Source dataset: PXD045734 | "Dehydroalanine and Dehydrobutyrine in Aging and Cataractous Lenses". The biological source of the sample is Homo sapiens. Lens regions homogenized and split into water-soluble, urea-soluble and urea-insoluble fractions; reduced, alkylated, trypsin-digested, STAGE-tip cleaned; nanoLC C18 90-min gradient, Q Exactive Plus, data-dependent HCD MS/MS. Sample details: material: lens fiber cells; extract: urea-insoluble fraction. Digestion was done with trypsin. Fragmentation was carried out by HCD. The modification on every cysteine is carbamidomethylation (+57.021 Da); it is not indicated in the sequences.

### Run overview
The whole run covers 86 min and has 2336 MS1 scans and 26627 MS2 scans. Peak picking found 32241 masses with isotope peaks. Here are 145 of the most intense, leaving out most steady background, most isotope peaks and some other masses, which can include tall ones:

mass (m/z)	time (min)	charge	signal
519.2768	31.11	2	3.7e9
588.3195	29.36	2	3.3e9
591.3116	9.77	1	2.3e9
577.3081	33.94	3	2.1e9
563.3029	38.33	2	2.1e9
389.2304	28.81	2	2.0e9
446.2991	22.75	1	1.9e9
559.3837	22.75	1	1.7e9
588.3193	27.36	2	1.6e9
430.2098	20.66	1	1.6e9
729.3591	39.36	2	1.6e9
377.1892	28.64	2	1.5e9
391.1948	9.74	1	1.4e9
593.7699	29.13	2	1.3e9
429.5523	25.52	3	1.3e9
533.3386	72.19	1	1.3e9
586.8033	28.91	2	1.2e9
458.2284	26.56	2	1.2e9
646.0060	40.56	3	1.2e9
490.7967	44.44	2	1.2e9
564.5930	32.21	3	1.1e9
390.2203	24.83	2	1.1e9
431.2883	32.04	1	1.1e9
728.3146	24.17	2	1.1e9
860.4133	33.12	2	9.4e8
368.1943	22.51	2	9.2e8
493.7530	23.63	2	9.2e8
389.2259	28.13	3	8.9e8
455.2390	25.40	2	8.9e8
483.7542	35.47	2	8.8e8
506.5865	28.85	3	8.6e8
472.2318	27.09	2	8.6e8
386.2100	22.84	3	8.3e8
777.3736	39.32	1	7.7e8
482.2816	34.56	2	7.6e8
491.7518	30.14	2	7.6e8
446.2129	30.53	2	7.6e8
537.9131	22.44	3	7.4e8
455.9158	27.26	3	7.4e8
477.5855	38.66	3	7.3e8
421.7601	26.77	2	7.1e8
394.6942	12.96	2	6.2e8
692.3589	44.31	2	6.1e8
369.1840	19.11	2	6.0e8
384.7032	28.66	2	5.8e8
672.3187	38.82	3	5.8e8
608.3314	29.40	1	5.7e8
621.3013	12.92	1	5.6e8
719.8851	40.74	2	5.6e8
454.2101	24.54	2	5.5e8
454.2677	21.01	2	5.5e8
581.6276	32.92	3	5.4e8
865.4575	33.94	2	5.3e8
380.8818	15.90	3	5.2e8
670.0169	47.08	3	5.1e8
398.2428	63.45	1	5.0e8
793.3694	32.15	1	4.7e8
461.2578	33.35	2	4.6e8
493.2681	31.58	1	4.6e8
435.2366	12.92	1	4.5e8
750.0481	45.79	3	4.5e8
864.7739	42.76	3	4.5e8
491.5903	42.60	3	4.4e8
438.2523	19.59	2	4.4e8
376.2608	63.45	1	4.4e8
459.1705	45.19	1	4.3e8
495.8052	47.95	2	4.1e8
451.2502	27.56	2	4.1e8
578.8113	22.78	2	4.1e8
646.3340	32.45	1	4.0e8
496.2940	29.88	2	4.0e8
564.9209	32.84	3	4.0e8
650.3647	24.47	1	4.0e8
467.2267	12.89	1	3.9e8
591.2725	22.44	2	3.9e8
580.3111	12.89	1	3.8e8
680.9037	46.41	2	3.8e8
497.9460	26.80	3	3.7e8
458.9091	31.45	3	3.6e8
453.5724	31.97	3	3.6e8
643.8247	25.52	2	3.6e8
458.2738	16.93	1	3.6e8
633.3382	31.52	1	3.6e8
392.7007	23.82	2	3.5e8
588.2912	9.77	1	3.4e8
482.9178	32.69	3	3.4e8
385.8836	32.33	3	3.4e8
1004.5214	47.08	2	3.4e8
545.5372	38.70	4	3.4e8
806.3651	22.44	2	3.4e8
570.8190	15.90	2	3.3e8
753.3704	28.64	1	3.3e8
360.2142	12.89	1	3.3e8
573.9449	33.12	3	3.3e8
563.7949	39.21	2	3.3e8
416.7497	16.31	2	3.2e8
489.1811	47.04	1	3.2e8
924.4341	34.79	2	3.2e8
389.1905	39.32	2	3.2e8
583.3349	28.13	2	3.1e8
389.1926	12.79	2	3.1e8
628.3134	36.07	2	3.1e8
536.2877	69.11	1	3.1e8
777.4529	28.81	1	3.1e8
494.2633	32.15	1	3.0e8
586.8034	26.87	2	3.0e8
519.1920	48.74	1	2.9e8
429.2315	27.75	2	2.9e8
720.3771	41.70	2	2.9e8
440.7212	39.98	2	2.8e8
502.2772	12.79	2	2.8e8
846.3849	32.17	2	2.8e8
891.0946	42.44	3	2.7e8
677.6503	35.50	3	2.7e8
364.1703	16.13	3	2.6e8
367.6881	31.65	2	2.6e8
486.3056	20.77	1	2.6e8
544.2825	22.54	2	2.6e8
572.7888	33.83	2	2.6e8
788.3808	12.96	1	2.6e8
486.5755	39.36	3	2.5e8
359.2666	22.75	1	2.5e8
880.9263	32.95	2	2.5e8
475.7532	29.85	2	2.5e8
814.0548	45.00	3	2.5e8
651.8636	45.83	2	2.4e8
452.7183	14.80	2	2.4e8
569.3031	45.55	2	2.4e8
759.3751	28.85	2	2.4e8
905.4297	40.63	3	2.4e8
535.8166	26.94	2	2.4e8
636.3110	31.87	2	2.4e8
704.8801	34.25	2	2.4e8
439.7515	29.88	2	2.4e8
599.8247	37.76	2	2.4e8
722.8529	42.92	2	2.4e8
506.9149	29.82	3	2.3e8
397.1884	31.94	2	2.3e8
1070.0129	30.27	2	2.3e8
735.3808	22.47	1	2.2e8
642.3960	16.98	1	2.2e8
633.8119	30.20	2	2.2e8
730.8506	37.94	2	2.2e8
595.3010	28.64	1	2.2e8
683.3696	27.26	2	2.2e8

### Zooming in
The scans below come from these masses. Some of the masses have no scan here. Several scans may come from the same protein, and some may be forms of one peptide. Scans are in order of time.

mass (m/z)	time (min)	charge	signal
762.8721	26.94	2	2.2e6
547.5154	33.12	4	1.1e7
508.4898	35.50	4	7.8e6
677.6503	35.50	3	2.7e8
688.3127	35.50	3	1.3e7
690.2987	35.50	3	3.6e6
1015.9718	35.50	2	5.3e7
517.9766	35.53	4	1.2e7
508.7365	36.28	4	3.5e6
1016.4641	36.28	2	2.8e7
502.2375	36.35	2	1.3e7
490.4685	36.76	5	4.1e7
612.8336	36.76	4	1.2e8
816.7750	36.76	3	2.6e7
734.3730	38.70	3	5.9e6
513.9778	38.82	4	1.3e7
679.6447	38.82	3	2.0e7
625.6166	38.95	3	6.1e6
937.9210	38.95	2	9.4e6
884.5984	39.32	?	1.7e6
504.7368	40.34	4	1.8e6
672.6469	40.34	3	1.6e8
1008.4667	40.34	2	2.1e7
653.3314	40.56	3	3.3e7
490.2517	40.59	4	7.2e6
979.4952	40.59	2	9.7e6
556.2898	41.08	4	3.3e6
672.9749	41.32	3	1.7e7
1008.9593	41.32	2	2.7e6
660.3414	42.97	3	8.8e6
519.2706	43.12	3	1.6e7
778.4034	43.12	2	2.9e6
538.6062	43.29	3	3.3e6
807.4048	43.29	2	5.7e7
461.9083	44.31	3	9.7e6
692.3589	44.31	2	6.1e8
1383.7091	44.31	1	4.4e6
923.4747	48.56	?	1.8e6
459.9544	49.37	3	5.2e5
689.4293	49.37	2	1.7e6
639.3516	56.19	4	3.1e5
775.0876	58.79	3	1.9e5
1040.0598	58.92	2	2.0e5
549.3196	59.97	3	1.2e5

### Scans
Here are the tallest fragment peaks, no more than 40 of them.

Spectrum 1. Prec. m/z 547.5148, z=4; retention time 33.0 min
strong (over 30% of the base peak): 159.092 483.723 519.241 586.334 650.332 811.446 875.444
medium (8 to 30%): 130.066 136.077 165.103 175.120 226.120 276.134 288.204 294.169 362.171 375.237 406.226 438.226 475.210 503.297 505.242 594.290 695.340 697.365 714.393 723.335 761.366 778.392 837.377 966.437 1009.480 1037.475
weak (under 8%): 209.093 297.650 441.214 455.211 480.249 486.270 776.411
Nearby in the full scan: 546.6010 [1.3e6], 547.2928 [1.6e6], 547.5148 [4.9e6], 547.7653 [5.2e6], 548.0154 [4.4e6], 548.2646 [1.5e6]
Explained peaks: y1 +R at 175.120 | y2 +L at 288.204 | y3 +S at 375.237 | y4 +Q at 503.297 | y5 +M[Oxidation] at 650.332 | y6 +Q at 778.392 | y7 +P at 875.444 | y7^2 at 438.226 | b2 +RH at 294.169 | b3 +W at 480.249 | b4 +N at 594.290 | b4^2 at 297.650 | b5 +E at 723.335 | b5^2 at 362.171 | b6^2 +W at 455.211 | b7 +G at 966.437 | b7^2 at 483.723 | b8 +A at 1037.475 | b8^2 at 519.241 | y4-17 at 486.270 | y5-64 at 586.334 | y6-64 at 714.393 | y6-17 at 761.366 | y7-64 at 811.446 | y7-64^2 at 406.226 | b7-17^2 at 475.210 | a5 at 695.340 | a8 at 1009.480 | int. QP at 226.120 | int. FQ at 276.134 | W immonium at 159.092
Top hit: RHWNEWGAFQPQM[Oxidation]QSLR - confident
Source protein: Beta-crystallin B1 (CRYBB1, P53674)

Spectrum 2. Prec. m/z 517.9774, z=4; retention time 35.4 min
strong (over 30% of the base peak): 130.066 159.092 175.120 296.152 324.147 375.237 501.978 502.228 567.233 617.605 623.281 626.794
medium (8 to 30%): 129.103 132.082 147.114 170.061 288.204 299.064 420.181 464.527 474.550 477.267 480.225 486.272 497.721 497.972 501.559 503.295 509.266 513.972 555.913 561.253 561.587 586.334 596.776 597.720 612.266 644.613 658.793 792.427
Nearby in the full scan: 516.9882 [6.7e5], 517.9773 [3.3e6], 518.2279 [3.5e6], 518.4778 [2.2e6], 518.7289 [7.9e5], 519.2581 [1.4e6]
Explained peaks: -
Top hit: no peptide assigned

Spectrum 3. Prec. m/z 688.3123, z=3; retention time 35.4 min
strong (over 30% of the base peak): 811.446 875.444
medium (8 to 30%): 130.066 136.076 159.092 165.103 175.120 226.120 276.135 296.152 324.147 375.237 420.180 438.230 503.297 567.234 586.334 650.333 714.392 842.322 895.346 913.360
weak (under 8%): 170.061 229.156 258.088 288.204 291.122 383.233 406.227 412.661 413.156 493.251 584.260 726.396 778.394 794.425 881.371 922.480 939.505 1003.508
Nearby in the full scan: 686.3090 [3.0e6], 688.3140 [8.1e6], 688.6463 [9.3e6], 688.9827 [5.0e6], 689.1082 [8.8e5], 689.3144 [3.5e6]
Explained peaks: -
Top hit: none found

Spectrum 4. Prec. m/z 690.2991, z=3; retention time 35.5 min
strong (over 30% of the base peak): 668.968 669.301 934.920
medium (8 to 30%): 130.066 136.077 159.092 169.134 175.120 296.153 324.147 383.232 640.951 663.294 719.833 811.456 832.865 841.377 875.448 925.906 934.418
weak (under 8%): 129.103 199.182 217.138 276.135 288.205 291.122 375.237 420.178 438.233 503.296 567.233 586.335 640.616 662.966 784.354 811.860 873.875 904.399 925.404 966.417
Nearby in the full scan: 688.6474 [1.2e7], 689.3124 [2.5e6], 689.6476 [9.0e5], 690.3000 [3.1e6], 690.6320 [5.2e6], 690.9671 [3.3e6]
Explained peaks: y1 +R at 175.120 | y2 +L at 288.205 | y3 +S at 375.237 | y4 +Q at 503.296 | y7 +PQM[Oxidation] at 875.448 | y15^2 at 966.417 | b2 +HW at 324.147 | y5-64 at 586.335 | y15-64^2 at 934.418 | b3-18 at 420.178 | a2 at 296.153 | precursor-64^3 at 668.968 | int. GAF at 276.135 | W immonium at 159.092 | precursor-64^3 M+1 at 669.301 | y15-64^2 M+1 at 934.920
Top hit: HWNEWGAFQPQM[Oxidation]QSLR and a calcium ion in place of two protons (+37.947 Da), position not fixed by the fragments - unlikely
Source protein: Beta-crystallin B1 (CRYBB1, P53674), if the peptide is right

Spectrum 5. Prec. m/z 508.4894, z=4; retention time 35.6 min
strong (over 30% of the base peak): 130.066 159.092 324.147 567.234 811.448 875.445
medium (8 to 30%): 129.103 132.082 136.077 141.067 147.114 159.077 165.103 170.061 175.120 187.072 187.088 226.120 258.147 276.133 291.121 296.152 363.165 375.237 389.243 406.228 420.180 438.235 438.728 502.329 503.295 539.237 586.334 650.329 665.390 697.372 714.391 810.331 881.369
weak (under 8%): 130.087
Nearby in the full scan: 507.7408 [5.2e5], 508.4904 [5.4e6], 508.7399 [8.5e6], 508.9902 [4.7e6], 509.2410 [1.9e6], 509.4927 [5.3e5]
Against scan 1, the neutral mass is about 156.10 Da lighter. Shared peaks include scan 1's y1, y3, y4, y5 and y7. Moved by the same mass: that scan's b3 to 324.147 (b2 here), b5 to 567.234 (b4 here), b7 to 810.331 (b6 here), b8 to 881.369 (b7 here).
Explained peaks: y1 +R at 175.120 | y3 +SL at 375.237 | y4 +Q at 503.295 | y5 +M[Oxidation] at 650.329 | y7 +PQ at 875.445 | b2 +HW at 324.147 | b4 +NE at 567.234 | b6 +WG at 810.331 | b7 +A at 881.369 | y5-64 at 586.334 | y6-64 at 714.391 | y7-64 at 811.448 | b3-18 at 420.180 | a2 at 296.152 | a4 at 539.237 | int. QP at 226.120 | int. FQ at 276.133 | W immonium at 159.092
Top hit: HWNEWGAFQPQM[Oxidation]QSLR - confident
Source protein: Beta-crystallin B1 (CRYBB1, P53674)

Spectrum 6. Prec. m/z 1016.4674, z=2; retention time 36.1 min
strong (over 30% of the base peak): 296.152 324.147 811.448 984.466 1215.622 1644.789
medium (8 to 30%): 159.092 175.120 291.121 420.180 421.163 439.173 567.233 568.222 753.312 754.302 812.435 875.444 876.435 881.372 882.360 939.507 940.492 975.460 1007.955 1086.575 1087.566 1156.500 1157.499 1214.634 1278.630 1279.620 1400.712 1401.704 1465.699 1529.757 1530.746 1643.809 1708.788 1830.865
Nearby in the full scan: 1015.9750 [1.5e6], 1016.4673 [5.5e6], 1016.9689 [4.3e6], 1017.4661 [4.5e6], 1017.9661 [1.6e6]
Explained peaks: y1 +R at 175.120 | y7 at 876.435 | y11 at 1279.620 | y12 +W at 1465.699 | y14 +NE at 1708.788 | b2 +HW at 324.147 | b4 +NE at 567.233 | b5 +W at 753.312 | b7 +GA at 881.372 | b9 +FQ at 1156.500 | y7-64 at 812.435 | y8-64 at 940.492 | y11-64 at 1215.622 | y12-64 at 1401.704 | y13-64 at 1530.746 | y14-64 at 1644.789 | y15-64 at 1830.865 | b3-18 at 420.180 | b3-17 at 421.163 | a2 at 296.152 | precursor-64^2 at 984.466 | precursor-17^2 at 1007.955 | W immonium at 159.092 | b9 M+1 at 1157.499
Top hit: HWNEWGAFQPQ[Deamidated]M[Oxidation]QSLR - unlikely or HWNEWGAFQPQM[Oxidation]Q[Deamidated]SLR - unlikely or HWNEWGAFQ[Deamidated]PQM[Oxidation]QSLR - unlikely
Same sequence; the site is what is uncertain.
Source protein: Beta-crystallin B1 (CRYBB1, P53674), if the peptide is right

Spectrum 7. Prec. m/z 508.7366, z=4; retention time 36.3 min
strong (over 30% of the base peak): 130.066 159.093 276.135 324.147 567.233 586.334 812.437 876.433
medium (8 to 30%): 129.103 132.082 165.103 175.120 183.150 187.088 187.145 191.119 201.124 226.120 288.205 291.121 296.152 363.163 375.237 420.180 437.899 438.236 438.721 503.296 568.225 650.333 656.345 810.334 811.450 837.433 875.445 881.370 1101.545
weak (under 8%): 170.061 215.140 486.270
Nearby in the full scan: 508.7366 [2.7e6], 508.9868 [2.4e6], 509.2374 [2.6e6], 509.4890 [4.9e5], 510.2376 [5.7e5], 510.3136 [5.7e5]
Relative to scan 5, this peptide measures about 0.99 Da heavier. Recurring here: that scan's b2, b4, b6, b7, y1, y3, y4 and y5. Moved by the same mass: scan 5's y7 to 876.433.
Explained peaks: y1 +R at 175.120 | y2 +L at 288.205 | y3 +S at 375.237 | y4 +Q at 503.296 | y5 +M[Oxidation] at 650.333 | y7 +PQ[Deamidated] at 876.433 | y7^2 at 438.721 | b2 +HW at 324.147 | b4 +NE at 567.233 | b6 +WG at 810.334 | b7 +A at 881.370 | y4-17 at 486.270 | y5-64 at 586.334 | b3-18 at 420.180 | a2 at 296.152 | int. SL at 201.124 | int. QP at 226.120 | int. FQ at 276.135 | W immonium at 159.093
Top hit: HWNEWGAFQPQ[Deamidated]M[Oxidation]QSLR - likely or HWNEWGAFQ[Deamidated]PQM[Oxidation]QSLR - unlikely
Same sequence; the site is what is uncertain.
Source protein: Beta-crystallin B1 (CRYBB1, P53674)

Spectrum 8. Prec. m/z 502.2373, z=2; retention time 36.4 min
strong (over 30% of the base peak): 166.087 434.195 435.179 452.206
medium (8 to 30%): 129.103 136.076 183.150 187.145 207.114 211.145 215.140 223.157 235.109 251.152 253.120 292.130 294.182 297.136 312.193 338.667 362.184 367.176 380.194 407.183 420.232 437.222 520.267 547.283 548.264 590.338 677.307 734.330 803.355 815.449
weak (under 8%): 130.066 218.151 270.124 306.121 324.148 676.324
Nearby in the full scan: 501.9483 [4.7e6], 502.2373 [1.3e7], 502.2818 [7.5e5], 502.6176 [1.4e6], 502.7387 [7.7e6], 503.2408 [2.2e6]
Explained peaks: y1 +F at 166.087 | y2 +S at 253.120 | b3 +QWH at 452.206 | y2-18 at 235.109 | y3-18 at 292.130 | b2-18 at 297.136 | b3-18 at 434.195 | b3-17 at 435.179 | b4-18 at 547.283 | b4-17 at 548.264 | b5-18 at 676.324 | b5-17 at 677.307 | b5-18^2 at 338.667 | b6-17 at 734.330 | b6-18^2 at 367.176 | int. HL-28 at 223.157 | int. HL at 251.152 | int. WH at 324.148 | int. HLE-18 at 362.184 | int. HLE at 380.194
Top hit: QWHLEGSF - possible
Source protein: Beta-crystallin B1 (CRYBB1, P53674), if the peptide is right

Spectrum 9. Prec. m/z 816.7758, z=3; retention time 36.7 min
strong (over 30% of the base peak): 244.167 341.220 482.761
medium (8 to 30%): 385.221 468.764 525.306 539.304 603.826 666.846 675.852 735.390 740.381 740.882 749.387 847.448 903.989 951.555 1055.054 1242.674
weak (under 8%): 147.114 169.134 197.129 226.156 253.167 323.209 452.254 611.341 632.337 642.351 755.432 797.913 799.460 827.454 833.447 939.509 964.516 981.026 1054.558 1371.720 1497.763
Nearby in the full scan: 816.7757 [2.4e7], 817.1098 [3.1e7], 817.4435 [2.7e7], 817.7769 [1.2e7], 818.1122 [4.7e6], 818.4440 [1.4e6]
Explained peaks: y1 +K at 147.114 | y2 +P at 244.167 | y3 +P at 341.220 | y6 +ATE at 642.351 | y7 +L at 755.432 | y9 +PV at 951.555 | y12 +GSF at 1242.674 | y13 +E at 1371.720 | b3 +LRD at 385.221 | b6 +KQW at 827.454 | b7 +H at 964.516 | b7^2 at 482.761 | b8^2 +L at 539.304 | b9^2 +E at 603.826 | b10^2 +G at 632.337 | b11^2 +S at 675.852 | b12 +F at 1497.763 | b12^2 at 749.387 | b13^2 +P at 797.913 | b14^2 +V at 847.448 | b15^2 +L at 903.989 | b16^2 +A at 939.509 | b18^2 +TE at 1054.558 | y2-18 at 226.156 | y3-18 at 323.209 | y4-18 at 452.254 | b2-17 at 253.167 | b11-18^2 at 666.846 | b12-18^2 at 740.381 | b17-18^2 at 981.026 | a6 at 799.460 | int. PV-28 at 169.134 | int. PV at 197.129 | int. PVLATE at 611.341 | b12-18^2 M+1 at 740.882 | b18^2 M+1 at 1055.054
Top hit: LRDKQWHLEGSFPVLATEPPK - confident
Source protein: Beta-crystallin B1 (CRYBB1, P53674)

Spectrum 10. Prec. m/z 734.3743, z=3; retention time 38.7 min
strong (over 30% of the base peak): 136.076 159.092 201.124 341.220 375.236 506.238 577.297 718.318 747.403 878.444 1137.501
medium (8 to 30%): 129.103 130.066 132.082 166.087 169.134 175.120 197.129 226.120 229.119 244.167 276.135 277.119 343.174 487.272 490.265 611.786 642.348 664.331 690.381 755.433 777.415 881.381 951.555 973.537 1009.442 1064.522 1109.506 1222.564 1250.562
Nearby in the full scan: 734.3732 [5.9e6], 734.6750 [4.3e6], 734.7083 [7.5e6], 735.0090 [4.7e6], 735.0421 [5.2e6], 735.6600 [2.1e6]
Explained peaks: y2 +PK at 244.167 | y3 +P at 341.220 | y6 +ATE at 642.348 | y7 +L at 755.433 | y9 +PV at 951.555 | b10 at 1250.562 | y1-18 at 129.103 | b2-18 at 226.120 | a10 at 1222.564 | W immonium at 159.092
Top hit: DKQWHLEGSFPVLATEPPK and a sodium ion in place of a proton (+21.982 Da), position not fixed by the fragments - possible
Source protein: Beta-crystallin B1 (CRYBB1, P53674), if the peptide is right

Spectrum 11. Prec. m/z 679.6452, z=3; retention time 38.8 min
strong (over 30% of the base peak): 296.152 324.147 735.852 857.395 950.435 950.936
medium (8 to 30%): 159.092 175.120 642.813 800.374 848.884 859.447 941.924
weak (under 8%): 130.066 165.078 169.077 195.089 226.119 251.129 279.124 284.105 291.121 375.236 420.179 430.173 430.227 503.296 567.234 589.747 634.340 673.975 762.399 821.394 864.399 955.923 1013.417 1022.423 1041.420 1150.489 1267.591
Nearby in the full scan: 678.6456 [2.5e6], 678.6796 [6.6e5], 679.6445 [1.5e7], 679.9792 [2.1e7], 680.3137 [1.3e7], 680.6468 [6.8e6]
Explained peaks: -
Top hit: none found

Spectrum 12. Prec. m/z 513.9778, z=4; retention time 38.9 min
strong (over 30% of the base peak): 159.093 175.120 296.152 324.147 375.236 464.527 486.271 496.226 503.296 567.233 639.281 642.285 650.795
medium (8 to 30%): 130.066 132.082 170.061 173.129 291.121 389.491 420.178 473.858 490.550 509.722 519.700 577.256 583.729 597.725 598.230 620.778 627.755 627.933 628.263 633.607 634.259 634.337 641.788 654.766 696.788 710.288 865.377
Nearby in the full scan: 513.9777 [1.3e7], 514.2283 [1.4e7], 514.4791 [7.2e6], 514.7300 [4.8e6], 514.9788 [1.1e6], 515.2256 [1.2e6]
Explained peaks: -
Top hit: unassigned

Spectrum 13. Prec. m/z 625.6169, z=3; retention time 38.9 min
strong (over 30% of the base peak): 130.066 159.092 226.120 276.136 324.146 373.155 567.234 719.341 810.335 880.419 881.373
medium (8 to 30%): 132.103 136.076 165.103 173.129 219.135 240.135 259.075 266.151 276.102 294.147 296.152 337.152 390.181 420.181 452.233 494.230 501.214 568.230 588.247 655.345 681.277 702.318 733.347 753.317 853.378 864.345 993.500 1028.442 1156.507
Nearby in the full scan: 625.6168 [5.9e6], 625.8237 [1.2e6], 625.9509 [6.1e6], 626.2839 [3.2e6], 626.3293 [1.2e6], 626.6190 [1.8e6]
Against scan 5, the neutral mass is about 156.10 Da lighter. Shared peaks include that scan's b2, b4, b6 and b7. Shifted by that mass: scan 5's y3 to 219.135 (y2 here), y5 to 494.230 (y4 here), y7 to 719.341 (y6 here).
Explained peaks: y1 +L at 132.103 | y2 +S at 219.135 | y4 +M[Oxidation]Q at 494.230 | y6 +PQ at 719.341 | b2 +HW at 324.146 | b4 +NE at 567.234 | b5 +W at 753.317 | b6 +G at 810.335 | b7 +A at 881.373 | b8 +F at 1028.442 | b9 +Q at 1156.507 | y6-64 at 655.345 | y6-17 at 702.318 | b3-18 at 420.181 | b7-17 at 864.345 | a2 at 296.152 | a7 at 853.378 | int. QP at 226.120 | int. QM[Oxidation] at 276.102 | int. FQ at 276.136 | int. EWG at 373.155 | int. QPQM[Oxidation] at 501.214 | int. PQM[Oxidation]QS at 588.247 | W immonium at 159.092
Top hit: HWNEWGAFQPQM[Oxidation]QSL - probable
Source protein: Beta-crystallin B1 (CRYBB1, P53674)

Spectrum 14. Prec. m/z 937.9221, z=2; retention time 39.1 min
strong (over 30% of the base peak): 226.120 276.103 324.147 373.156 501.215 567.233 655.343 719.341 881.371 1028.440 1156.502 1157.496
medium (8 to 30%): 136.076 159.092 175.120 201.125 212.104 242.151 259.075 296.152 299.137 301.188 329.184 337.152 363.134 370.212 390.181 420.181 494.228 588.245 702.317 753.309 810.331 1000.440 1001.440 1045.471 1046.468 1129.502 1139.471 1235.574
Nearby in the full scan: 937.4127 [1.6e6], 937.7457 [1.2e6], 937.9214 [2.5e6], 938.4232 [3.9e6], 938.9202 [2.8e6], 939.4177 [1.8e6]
The same neutral mass as scan 13, at another charge and at about the same time. Recurring here: scan 13's b4, b5, b6, b7, b8, b9, y4 and y6.
Explained peaks: y4 at 494.228 | y6 +PQ at 719.341 | b2 +HW at 324.147 | b4 +NE at 567.233 | b5 +W at 753.309 | b6 +G at 810.331 | b7 +A at 881.371 | b8 +F at 1028.440 | b9 +Q at 1156.502 | y2-18 at 201.125 | y3-18 at 329.184 | y6-64 at 655.343 | y6-17 at 702.317 | b3-18 at 420.181 | b9-17 at 1139.471 | a2 at 296.152 | a8 at 1000.440 | int. QP at 226.120 | int. QM[Oxidation] at 276.103 | int. M[Oxidation]QS at 363.134 | int. PQM[Oxidation] at 373.156 | int. QPQM[Oxidation] at 501.215 | int. PQM[Oxidation]QS at 588.245 | W immonium at 159.092 | a8 M+1 at 1001.440 | b9 M+1 at 1157.496
Top hit: HWNEWGAFQPQM[Oxidation]QSL - confident
Source protein: Beta-crystallin B1 (CRYBB1, P53674)

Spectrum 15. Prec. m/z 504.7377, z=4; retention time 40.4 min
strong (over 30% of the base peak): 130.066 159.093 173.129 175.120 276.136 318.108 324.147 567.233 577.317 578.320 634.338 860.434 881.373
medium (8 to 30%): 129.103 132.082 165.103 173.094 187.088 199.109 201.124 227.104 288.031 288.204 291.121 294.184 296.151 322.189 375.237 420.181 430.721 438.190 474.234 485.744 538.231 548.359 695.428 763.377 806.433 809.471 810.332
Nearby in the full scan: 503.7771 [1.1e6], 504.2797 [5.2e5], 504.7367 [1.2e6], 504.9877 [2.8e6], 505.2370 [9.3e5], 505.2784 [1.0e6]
Compared with scan 5, this peptide measures about 15.01 Da lighter. Shared peaks include scan 5's b2, b4, b6, b7, y1 and y3. Moved by the same mass: that scan's y7 to 860.434.
Explained peaks: y1 +R at 175.120 | y2 +L at 288.204 | y3 +S at 375.237 | y5 +MQ at 634.338 | y6 +Q[Deamidated] at 763.377 | y7 +P at 860.434 | y7^2 at 430.721 | b2 +HW at 324.147 | b3 +N at 438.190 | b4 +E at 567.233 | b6 +WG at 810.332 | b7 +A at 881.373 | y8-18^2 at 485.744 | b3-18 at 420.181 | a2 at 296.151 | int. SL-28 at 173.129 | int. PQ[Deamidated]-28 at 199.109 | int. SL at 201.124 | int. PQ[Deamidated] at 227.104 | int. FQ at 276.136 | W immonium at 159.093
Top hit: HWNEWGAFQPQ[Deamidated]MQSLR - confident
Source protein: Beta-crystallin B1 (CRYBB1, P53674)

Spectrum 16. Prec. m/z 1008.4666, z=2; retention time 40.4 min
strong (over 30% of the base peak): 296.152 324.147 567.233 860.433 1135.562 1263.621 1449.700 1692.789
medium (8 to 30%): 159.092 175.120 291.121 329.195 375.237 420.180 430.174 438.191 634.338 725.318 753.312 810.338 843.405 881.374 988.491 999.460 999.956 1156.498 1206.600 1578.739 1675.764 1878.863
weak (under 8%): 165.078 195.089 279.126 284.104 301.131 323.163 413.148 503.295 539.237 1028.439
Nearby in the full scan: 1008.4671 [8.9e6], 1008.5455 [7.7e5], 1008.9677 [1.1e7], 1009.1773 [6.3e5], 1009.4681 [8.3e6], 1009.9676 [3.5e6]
The same neutral mass as scan 15, at another charge and at about the same time. Shared peaks include that scan's b3, b4, b6, b7, y1, y3, y5 and y7.
Explained peaks: y1 +R at 175.120 | y3 +SL at 375.237 | y4 +Q at 503.295 | y5 +M at 634.338 | y7 +PQ[Deamidated] at 860.433 | y8 +Q at 988.491 | y9 +F at 1135.562 | y10 +A at 1206.600 | y11 +G at 1263.621 | y12 +W at 1449.700 | y13 +E at 1578.739 | y14 +N at 1692.789 | y15 +W at 1878.863 | b2 +HW at 324.147 | b3 +N at 438.191 | b4 +E at 567.233 | b5 +W at 753.312 | b6 +G at 810.338 | b7 +A at 881.374 | b8 +F at 1028.439 | b9 +Q at 1156.498 | y7-17 at 843.405 | y14-17 at 1675.764 | b3-18 at 420.180 | a2 at 296.152 | a4 at 539.237 | a5 at 725.318 | precursor-18^2 at 999.460 | precursor-17^2 at 999.956 | int. WN at 301.131 | int. WNE at 430.174 | W immonium at 159.092
Top hit: HWNEWGAFQPQ[Deamidated]MQSLR - probable
Source protein: Beta-crystallin B1 (CRYBB1, P53674)

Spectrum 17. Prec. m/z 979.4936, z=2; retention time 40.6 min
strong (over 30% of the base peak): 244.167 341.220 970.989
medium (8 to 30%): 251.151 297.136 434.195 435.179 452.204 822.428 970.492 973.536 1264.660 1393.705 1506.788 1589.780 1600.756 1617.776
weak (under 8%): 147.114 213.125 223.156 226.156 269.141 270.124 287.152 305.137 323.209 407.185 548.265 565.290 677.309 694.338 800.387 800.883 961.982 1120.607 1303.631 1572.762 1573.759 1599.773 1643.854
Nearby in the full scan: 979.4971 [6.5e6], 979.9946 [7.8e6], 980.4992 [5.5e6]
Against scan 9, the neutral mass is about 490.33 Da lighter. The peaks in common include that scan's y1, y2 and y3.
Explained peaks: y1 +K at 147.114 | y2 +P at 244.167 | y3 +P at 341.220 | y9 at 973.536 | y10 +F at 1120.607 | y12 +GS at 1264.660 | y13 +E at 1393.705 | y14 +L at 1506.788 | y15 +H at 1643.854 | y15^2 at 822.428 | b3 +QWH at 452.204 | b4 +L at 565.290 | b5 +E at 694.338 | b14 at 1617.776 | y2-18 at 226.156 | y3-18 at 323.209 | b2-18 at 297.136 | b3-18 at 434.195 | b3-17 at 435.179 | b4-17 at 548.265 | b5-17 at 677.309 | b14-18 at 1599.773 | b14-17 at 1600.756 | b14-18^2 at 800.387 | b14-17^2 at 800.883 | a2 at 287.152 | a14 at 1589.780 | precursor-18^2 at 970.492 | precursor-17^2 at 970.989 | int. HL-28 at 223.156 | int. HL at 251.151
Top hit: QWHLEGSFPVLATEPPK with a sodium ion in place of a proton (+21.982 Da) (unlocalised) - probable
Source protein: Beta-crystallin B1 (CRYBB1, P53674)

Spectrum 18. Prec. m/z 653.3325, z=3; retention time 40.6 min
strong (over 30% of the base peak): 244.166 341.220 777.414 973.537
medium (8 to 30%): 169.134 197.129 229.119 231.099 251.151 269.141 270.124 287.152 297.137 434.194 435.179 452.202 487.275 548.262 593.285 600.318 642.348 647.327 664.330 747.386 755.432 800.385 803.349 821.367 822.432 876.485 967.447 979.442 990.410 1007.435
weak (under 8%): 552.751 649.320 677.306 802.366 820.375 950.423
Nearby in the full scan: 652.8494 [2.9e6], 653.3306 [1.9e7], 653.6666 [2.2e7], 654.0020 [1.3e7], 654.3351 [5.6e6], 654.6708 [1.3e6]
The same neutral mass as scan 17, in a different charge state and at about the same time. Recurring here: that scan's b3, y2, y3, y9 and y15^2.
Explained peaks: y2 +PK at 244.166 | y3 +P at 341.220 | y6 +ATE[Cation:Na] at 664.330 | y7 +L at 777.414 | y8 +V at 876.485 | y9 +P at 973.537 | y9^2 at 487.275 | y15^2 at 822.432 | b3 +QWH at 452.202 | b2-18 at 297.137 | b3-18 at 434.194 | b3-17 at 435.179 | b4-17 at 548.262 | b5-17 at 677.306 | b7-18 at 820.375 | b7-17 at 821.367 | b8-18 at 967.447 | b14-18^2 at 800.385 | a2 at 287.152 | precursor-18^3 at 647.327 | int. PV-28 at 169.134 | int. PV at 197.129 | int. HL at 251.151
Top hit: QWHLEGSFPVLATEPPK, carrying a sodium ion in place of a proton (+21.982 Da) at an undetermined site - probable
Source protein: Beta-crystallin B1 (CRYBB1, P53674)

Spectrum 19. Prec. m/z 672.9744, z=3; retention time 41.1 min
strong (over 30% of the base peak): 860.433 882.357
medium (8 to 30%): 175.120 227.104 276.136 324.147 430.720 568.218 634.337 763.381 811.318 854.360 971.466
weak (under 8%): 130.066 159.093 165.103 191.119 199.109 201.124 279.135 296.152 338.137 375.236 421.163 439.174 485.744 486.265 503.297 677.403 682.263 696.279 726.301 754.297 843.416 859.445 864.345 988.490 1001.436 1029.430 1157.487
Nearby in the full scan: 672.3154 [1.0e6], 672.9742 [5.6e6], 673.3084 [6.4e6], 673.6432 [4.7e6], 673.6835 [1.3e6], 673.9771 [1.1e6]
Compared with scan 15, this peptide measures about 0.98 Da heavier. The peaks in common include that scan's b2, y1, y3, y5, y6, y7 and y7^2. Moved by the same mass: that scan's b3 to 439.174, b4 to 568.218, b6 to 811.318, b7 to 882.357.
Explained peaks: y1 +R at 175.120 | y3 +SL at 375.236 | y4 +Q at 503.297 | y5 +M at 634.337 | y6 +Q[Deamidated] at 763.381 | y7 +P at 860.433 | y7^2 at 430.720 | y8 +Q at 988.490 | b2 +HW at 324.147 | b3 +N[Deamidated] at 439.174 | b4 +E at 568.218 | b5 +W at 754.297 | b6 +G at 811.318 | b7 +A at 882.357 | b8 +F at 1029.430 | b9 +Q at 1157.487 | y4-17 at 486.265 | y8-17 at 971.466 | y8-18^2 at 485.744 | b3-18 at 421.163 | b7-18 at 864.345 | a2 at 296.152 | a5 at 726.301 | a7 at 854.360 | a8 at 1001.436 | int. PQ[Deamidated]-28 at 199.109 | int. SL at 201.124 | int. PQ[Deamidated] at 227.104 | int. FQ at 276.136 | W immonium at 159.093
Top hit: HWN[Deamidated]EWGAFQPQ[Deamidated]MQSLR - confident
Source protein: Beta-crystallin B1 (CRYBB1, P53674)

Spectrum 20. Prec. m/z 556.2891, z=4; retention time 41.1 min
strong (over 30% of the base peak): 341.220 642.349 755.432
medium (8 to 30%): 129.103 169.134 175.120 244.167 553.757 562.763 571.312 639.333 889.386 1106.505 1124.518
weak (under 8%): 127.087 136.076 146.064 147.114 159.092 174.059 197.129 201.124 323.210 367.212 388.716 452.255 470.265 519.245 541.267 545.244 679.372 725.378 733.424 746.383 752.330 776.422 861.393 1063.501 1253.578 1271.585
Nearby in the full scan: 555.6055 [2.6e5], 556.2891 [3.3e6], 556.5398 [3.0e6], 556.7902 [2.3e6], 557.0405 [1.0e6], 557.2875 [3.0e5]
Explained peaks: y1 +K at 147.114 | y2 +P at 244.167 | y3 +P at 341.220 | y4 +E at 470.265 | y5 +T at 571.312 | y6 +A at 642.349 | y7 +L at 755.432 | b8^2 at 519.245 | b9 +S at 1124.518 | b9^2 at 562.763 | b10 +F at 1271.585 | y1-18 at 129.103 | y3-18 at 323.210 | y4-18 at 452.255 | b9-18 at 1106.505 | b9-18^2 at 553.757 | b10-18 at 1253.578 | int. PV-28 at 169.134 | int. PV at 197.129 | W immonium at 159.092
Top hit: DK[Carbamyl]QWHLEGSFPVLATEPPK - possible or [Carbamyl]-DKQWHLEGSFPVLATEPPK - possible
Same sequence; the site is what is uncertain.
Source protein: Beta-crystallin B1 (CRYBB1, P53674), if the peptide is right

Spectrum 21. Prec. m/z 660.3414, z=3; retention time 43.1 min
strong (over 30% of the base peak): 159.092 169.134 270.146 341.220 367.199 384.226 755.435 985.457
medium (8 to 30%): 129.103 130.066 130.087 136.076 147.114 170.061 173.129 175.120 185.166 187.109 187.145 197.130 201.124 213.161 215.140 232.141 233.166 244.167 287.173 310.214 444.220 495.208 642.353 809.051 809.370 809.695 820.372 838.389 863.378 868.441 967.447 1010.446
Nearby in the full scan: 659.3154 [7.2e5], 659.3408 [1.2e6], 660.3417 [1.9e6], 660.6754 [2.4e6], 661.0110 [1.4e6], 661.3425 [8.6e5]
Explained peaks: -
Top hit: no peptide assigned

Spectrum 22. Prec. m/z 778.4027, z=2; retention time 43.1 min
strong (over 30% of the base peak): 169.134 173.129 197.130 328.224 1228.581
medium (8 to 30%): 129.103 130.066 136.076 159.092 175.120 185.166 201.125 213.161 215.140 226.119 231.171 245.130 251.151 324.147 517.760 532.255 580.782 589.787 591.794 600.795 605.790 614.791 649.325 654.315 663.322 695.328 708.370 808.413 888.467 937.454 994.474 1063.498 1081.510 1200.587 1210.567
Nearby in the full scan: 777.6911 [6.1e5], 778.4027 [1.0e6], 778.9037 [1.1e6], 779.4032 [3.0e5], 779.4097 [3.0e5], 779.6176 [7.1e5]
Explained peaks: y2 +VL at 231.171 | y3 +P at 328.224 | b5 at 695.328 | b6 +L at 808.413 | b7 +E at 937.454 | b8 +G at 994.474 | b9 +S at 1081.510 | b10 +F at 1228.581 | b10^2 at 614.791 | b11^2 +P at 663.322 | y2-18 at 213.161 | b2-18 at 226.119 | b9-18 at 1063.498 | b9-18^2 at 532.255 | b10-18 at 1210.567 | b10-18^2 at 605.790 | b11-18^2 at 654.315 | a10 at 1200.587 | int. PV-28 at 169.134 | int. PV at 197.130 | int. FP at 245.130 | int. HL at 251.151 | int. WH at 324.147 | W immonium at 159.092
Top hit: DKQWHLEGSFPVL - confident
Source protein: Beta-crystallin B1 (CRYBB1, P53674)

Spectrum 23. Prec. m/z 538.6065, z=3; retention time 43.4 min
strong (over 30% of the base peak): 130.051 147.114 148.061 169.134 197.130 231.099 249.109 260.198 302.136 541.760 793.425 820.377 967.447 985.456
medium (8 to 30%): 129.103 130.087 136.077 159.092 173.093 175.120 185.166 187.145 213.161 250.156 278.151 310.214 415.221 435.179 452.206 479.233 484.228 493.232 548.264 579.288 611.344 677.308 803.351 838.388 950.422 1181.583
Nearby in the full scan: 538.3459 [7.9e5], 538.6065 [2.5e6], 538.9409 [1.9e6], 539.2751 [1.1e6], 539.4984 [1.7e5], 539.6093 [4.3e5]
Explained peaks: y1 +E at 148.061 | y2 +T at 249.109 | b3 +QWH at 452.206 | b7 at 838.388 | b8 +F at 985.456 | b8^2 at 493.232 | b9^2 +P at 541.760 | b10 +V at 1181.583 | y1-18 at 130.051 | y2-18 at 231.099 | y3-18 at 302.136 | y4-18 at 415.221 | y6-18 at 611.344 | b3-17 at 435.179 | b4-17 at 548.264 | b5-17 at 677.308 | b7-18 at 820.377 | b8-18 at 967.447 | b8-18^2 at 484.228 | int. PV-28 at 169.134 | int. AT at 173.093 | int. VL-28 at 185.166 | int. PV at 197.130 | int. VL at 213.161 | int. PVL at 310.214 | W immonium at 159.092
Top hit: QWHLEGSFPVLATE - confident
Source protein: Beta-crystallin B1 (CRYBB1, P53674)

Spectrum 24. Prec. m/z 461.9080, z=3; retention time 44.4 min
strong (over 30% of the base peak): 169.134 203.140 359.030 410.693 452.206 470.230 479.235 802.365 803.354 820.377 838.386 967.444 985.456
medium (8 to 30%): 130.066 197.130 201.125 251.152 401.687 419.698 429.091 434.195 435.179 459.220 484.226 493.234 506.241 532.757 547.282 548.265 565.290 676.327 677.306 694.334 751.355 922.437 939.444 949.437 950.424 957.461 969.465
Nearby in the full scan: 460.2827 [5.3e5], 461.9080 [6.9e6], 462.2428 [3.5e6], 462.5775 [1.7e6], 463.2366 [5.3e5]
Relative to scan 23, this peptide measures about 230.10 Da lighter. Recurring here: that scan's b3, b7, b8 and b8^2.
Explained peaks: y2 +LA at 203.140 | b3 +QWH at 452.206 | b4 +L at 565.290 | b5 +E at 694.334 | b6 +G at 751.355 | b7 +S at 838.386 | b7^2 at 419.698 | b8 +F at 985.456 | b8^2 at 493.234 | b3-18 at 434.195 | b3-17 at 435.179 | b4-18 at 547.282 | b4-17 at 548.265 | b5-18 at 676.327 | b5-17 at 677.306 | b7-18 at 820.377 | b7-18^2 at 410.693 | b8-18 at 967.444 | b8-18^2 at 484.226 | b9-18^2 at 532.757 | a8 at 957.461 | int. PV-28 at 169.134 | int. PV at 197.130 | int. HL at 251.152
Top hit: QWHLEGSFPVLA - confident
Source protein: Beta-crystallin B1 (CRYBB1, P53674)

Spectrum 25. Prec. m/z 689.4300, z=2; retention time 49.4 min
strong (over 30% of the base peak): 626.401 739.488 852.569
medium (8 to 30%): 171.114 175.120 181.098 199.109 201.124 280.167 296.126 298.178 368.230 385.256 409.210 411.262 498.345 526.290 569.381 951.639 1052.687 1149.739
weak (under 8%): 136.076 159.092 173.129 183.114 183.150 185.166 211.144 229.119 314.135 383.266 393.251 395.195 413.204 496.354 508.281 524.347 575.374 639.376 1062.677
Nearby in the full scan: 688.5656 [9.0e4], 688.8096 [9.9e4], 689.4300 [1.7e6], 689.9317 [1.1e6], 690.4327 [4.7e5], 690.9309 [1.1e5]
Explained peaks: y1 +R at 175.120 | y3 +PL at 385.256 | y4 +L at 498.345 | y5 +A at 569.381 | y6 +G at 626.401 | y7 +L at 739.488 | y8 +L at 852.569 | y9 +V at 951.639 | y10 +T at 1052.687 | y11 +P at 1149.739 | y11^2 at 575.374 | b2 +ID at 229.119 | b5 +PTV at 526.290 | b6 +L at 639.376 | y3-17 at 368.230 | b4-18 at 409.210 | b5-18 at 508.281 | a2 at 201.124 | a3 at 298.178 | int. LG at 171.114 | int. PT-18 at 181.098 | int. LP-28 at 183.150 | int. PT at 199.109 | int. LP at 211.144 | int. DPT-18 at 296.126 | int. DPT at 314.135 | int. VLLG at 383.266 | int. PTVL at 411.262 | int. DPTV at 413.204 | int. PTVLL at 524.347
Top hit: IDPTVLLGALPLR - confident
Source protein: Phosphatidylglycerophosphatase and protein-tyrosine phosphatase 1 (PTPMT1, Q8WUK0)

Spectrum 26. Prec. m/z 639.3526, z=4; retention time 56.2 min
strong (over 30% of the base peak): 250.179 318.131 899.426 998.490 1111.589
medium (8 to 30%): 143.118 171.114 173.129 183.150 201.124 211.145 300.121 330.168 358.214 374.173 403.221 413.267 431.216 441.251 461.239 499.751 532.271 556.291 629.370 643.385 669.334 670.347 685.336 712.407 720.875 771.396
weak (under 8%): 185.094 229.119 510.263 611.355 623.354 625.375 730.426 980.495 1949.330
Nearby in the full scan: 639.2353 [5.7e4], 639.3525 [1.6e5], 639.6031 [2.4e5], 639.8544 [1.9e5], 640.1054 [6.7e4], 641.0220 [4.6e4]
Explained peaks: y4 at 461.239 | y5 +A at 532.271 | y6 +H at 669.334 | y8 +TE at 899.426 | y9 +V at 998.490 | y9^2 at 499.751 | y10 +I at 1111.589 | y10^2 at 556.291 | y12^2 +DI at 670.347 | y13^2 +T at 720.875 | y14^2 +T at 771.396 | b2 +VA at 171.114 | b6 at 629.370 | y2-17 at 201.124 | y9-18 at 980.495 | b6-18 at 611.355 | a2 at 143.118 | int. PL-28 at 183.150 | int. PL at 211.145 | int. DI at 229.119 | int. TTD-18 at 300.121 | int. TTD at 318.131 | int. TDI at 330.168 | int. PLF at 358.214 | int. SITT at 403.221 | int. ITTD at 431.216 | int. PLFTLA at 643.385
Top hit: VAPLFTLASITTDIIVTEHAN[Deamidated]QAK - possible or VAPLFTLASITTDIIVTEHANQ[Deamidated]AK - unlikely
Same sequence; the site is what is uncertain.
Source protein: Ceramide kinase (CERK, Q8TCT0), if the peptide is right

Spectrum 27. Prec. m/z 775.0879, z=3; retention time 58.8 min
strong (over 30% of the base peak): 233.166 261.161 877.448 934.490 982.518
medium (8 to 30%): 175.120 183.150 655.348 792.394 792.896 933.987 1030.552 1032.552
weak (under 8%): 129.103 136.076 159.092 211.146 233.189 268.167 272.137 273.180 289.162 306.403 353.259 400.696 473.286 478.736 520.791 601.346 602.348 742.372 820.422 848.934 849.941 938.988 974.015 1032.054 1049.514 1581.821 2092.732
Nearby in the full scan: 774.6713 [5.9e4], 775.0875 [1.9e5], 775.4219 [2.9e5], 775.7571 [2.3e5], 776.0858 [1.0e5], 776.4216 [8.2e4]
Explained peaks: y1 +R at 175.120 | y2 +N at 289.162 | y4 +AL at 473.286 | y5 +Q at 601.346 | y8 +FGE at 934.490 | y14^2 at 792.394 | y15^2 +I at 848.934 | y16^2 +G at 877.448 | y17^2 +L at 933.987 | y18^2 +P at 982.518 | y18^3 at 655.348 | y19^2 +V at 1032.054 | b2 +FL at 261.161 | y2-17 at 272.137 | y18-17^2 at 974.015 | a2 at 233.166 | int. PL-28 at 183.150 | int. PL at 211.146 | int. PLG at 268.167 | y14^2 M+1 at 792.896 | y19^2 M+1 at 1032.552
Top hit: FLVPLGITNIAIDFGEQALNR with a sodium ion in place of a proton (+21.982 Da); the site is not settled - probable
Source protein: Mineralization regulator ANKH (ANKH, Q9HCJ1)

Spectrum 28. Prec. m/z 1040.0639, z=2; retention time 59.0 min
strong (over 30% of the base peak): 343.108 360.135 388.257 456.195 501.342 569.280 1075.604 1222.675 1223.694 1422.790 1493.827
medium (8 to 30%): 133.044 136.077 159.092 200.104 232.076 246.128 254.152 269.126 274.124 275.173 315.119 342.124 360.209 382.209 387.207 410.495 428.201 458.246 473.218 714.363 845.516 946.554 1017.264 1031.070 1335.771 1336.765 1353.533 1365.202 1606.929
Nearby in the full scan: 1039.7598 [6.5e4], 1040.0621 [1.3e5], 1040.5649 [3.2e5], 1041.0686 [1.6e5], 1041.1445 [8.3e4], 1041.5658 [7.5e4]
Explained peaks: y3 +GAK at 275.173 | y4 +L at 388.257 | y5 +L at 501.342 | y9 at 845.516 | y10 +T at 946.554 | y11 +E at 1075.604 | y12 +F at 1222.675 | y14 +SI at 1422.790 | y15 +A at 1493.827 | b2 +QA at 200.104 | b3 +C at 360.135 | b4 +I at 473.218 | b3-18 at 342.124 | b3-17 at 343.108 | b4-17 at 456.195 | b5-17 at 569.280 | precursor-18^2 at 1031.070 | int. AC at 232.076 | int. CI-28 at 246.128 | int. CI at 274.124 | int. CIL at 387.207 | int. ACIL at 458.246 | C(cam) immonium at 133.044
Top hit: QACILASIFETTGSVLLGAK - confident
Source protein: Sodium-dependent phosphate transporter 2 (SLC20A2, Q08357)

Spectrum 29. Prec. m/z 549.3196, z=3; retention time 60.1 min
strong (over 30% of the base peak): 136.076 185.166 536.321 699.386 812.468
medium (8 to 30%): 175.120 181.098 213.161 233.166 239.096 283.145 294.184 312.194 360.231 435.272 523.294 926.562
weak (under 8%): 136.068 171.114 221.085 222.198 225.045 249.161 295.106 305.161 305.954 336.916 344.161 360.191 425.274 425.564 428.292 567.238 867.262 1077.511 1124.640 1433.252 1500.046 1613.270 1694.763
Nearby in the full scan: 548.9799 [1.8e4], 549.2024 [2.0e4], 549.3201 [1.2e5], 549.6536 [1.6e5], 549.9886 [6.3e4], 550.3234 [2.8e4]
Explained peaks: y1 +R at 175.120 | y3 +LF at 435.272 | y4 +T at 536.321 | y5 +Y at 699.386 | y6 +L at 812.468 | b2 +VL at 213.161 | b3 +F at 360.231 | b4 +Y at 523.294 | y2-17 at 305.161 | a2 at 185.166 | int. PTL-18 at 294.184 | int. PTL at 312.194 | Y immonium at 136.076
Top hit: VLFYPTLLYTLFR - confident
Source protein: Phosphatidylglycerophosphatase and protein-tyrosine phosphatase 1 (PTPMT1, Q8WUK0)

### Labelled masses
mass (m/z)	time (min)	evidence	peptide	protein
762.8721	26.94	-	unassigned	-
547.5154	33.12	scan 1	RHWNEWGAFQPQM[Oxidation]QSLR	CRYBB1
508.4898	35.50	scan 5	HWNEWGAFQPQM[Oxidation]QSLR	CRYBB1
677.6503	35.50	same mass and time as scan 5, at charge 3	HWNEWGAFQPQM[Oxidation]QSLR	CRYBB1
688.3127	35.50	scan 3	unassigned	-
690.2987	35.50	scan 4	HWNEWGAFQPQM[Oxidation]QSLR with a calcium ion in place of two protons (+37.947 Da); the site is not settled (only a guess)	CRYBB1, if the peptide is right
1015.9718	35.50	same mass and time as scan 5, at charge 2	HWNEWGAFQPQM[Oxidation]QSLR	CRYBB1
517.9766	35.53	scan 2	unassigned	-
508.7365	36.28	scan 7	HWNEWGAFQPQ[Deamidated]M[Oxidation]QSLR (site uncertain)	CRYBB1
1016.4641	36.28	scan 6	HWNEWGAFQPQ[Deamidated]M[Oxidation]QSLR (only a guess)	CRYBB1, if the peptide is right
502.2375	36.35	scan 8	QWHLEGSF (only a guess)	CRYBB1, if the peptide is right
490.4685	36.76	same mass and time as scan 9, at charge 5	LRDKQWHLEGSFPVLATEPPK	CRYBB1
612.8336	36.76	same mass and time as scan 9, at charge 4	LRDKQWHLEGSFPVLATEPPK	CRYBB1
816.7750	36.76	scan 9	LRDKQWHLEGSFPVLATEPPK	CRYBB1
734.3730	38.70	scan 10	DKQWHLEGSFPVLATEPPK plus a sodium ion in place of a proton (+21.982 Da), site not determined (only a guess)	CRYBB1, if the peptide is right
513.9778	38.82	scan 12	unassigned	-
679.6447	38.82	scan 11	unassigned	-
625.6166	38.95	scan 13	HWNEWGAFQPQM[Oxidation]QSL	CRYBB1
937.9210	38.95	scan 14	HWNEWGAFQPQM[Oxidation]QSL	CRYBB1
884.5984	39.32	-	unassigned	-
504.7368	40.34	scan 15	HWNEWGAFQPQ[Deamidated]MQSLR	CRYBB1
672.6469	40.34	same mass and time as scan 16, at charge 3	HWNEWGAFQPQ[Deamidated]MQSLR	CRYBB1
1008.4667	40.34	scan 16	HWNEWGAFQPQ[Deamidated]MQSLR	CRYBB1
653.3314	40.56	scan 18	QWHLEGSFPVLATEPPK with a sodium ion in place of a proton (+21.982 Da) (unlocalised)	CRYBB1
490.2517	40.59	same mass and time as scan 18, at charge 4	QWHLEGSFPVLATEPPK and a sodium ion in place of a proton (+21.982 Da), position not fixed by the fragments	CRYBB1
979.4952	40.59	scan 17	QWHLEGSFPVLATEPPK, carrying a sodium ion in place of a proton (+21.982 Da) at an undetermined site	CRYBB1
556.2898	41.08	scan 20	DK[Carbamyl]QWHLEGSFPVLATEPPK (only a guess)	CRYBB1, if the peptide is right
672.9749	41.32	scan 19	HWN[Deamidated]EWGAFQPQ[Deamidated]MQSLR	CRYBB1
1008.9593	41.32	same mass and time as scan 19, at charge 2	HWN[Deamidated]EWGAFQPQ[Deamidated]MQSLR	CRYBB1
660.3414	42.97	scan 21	unassigned	-
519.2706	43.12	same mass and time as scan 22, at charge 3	DKQWHLEGSFPVL	CRYBB1
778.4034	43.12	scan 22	DKQWHLEGSFPVL	CRYBB1
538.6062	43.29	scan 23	QWHLEGSFPVLATE	CRYBB1
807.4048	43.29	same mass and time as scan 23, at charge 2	QWHLEGSFPVLATE	CRYBB1
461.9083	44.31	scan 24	QWHLEGSFPVLA	CRYBB1
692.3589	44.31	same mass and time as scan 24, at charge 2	QWHLEGSFPVLA	CRYBB1
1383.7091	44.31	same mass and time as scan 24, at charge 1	QWHLEGSFPVLA	CRYBB1
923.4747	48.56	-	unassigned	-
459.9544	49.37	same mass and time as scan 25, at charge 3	IDPTVLLGALPLR	PTPMT1
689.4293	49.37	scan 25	IDPTVLLGALPLR	PTPMT1
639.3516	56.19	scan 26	VAPLFTLASITTDIIVTEHAN[Deamidated]QAK (only a guess)	CERK, if the peptide is right
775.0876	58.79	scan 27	FLVPLGITNIAIDFGEQALNR with a sodium ion in place of a proton (+21.982 Da); the site is not settled	ANKH
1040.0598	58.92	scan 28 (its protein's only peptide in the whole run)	QACILASIFETTGSVLLGAK	SLC20A2 (rests on one peptide)
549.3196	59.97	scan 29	VLFYPTLLYTLFR	PTPMT1

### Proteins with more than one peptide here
- Scans 1, 5, 7, 9, 13, 14, 15, 16, 17, 18, 19, 22, 23 and 24: 8 peptides of Beta-crystallin B1 (CRYBB1, P53674). These scans cover residues 214-230 and 232-252 of its 252 residues. Scans 4, 6, 8, 10 and 20 may belong here too.
- Scans 25 and 29: 2 peptides of Phosphatidylglycerophosphatase and protein-tyrosine phosphatase 1 (PTPMT1, Q8WUK0). These scans cover residues 14-26 and 41-53 of its 201 residues.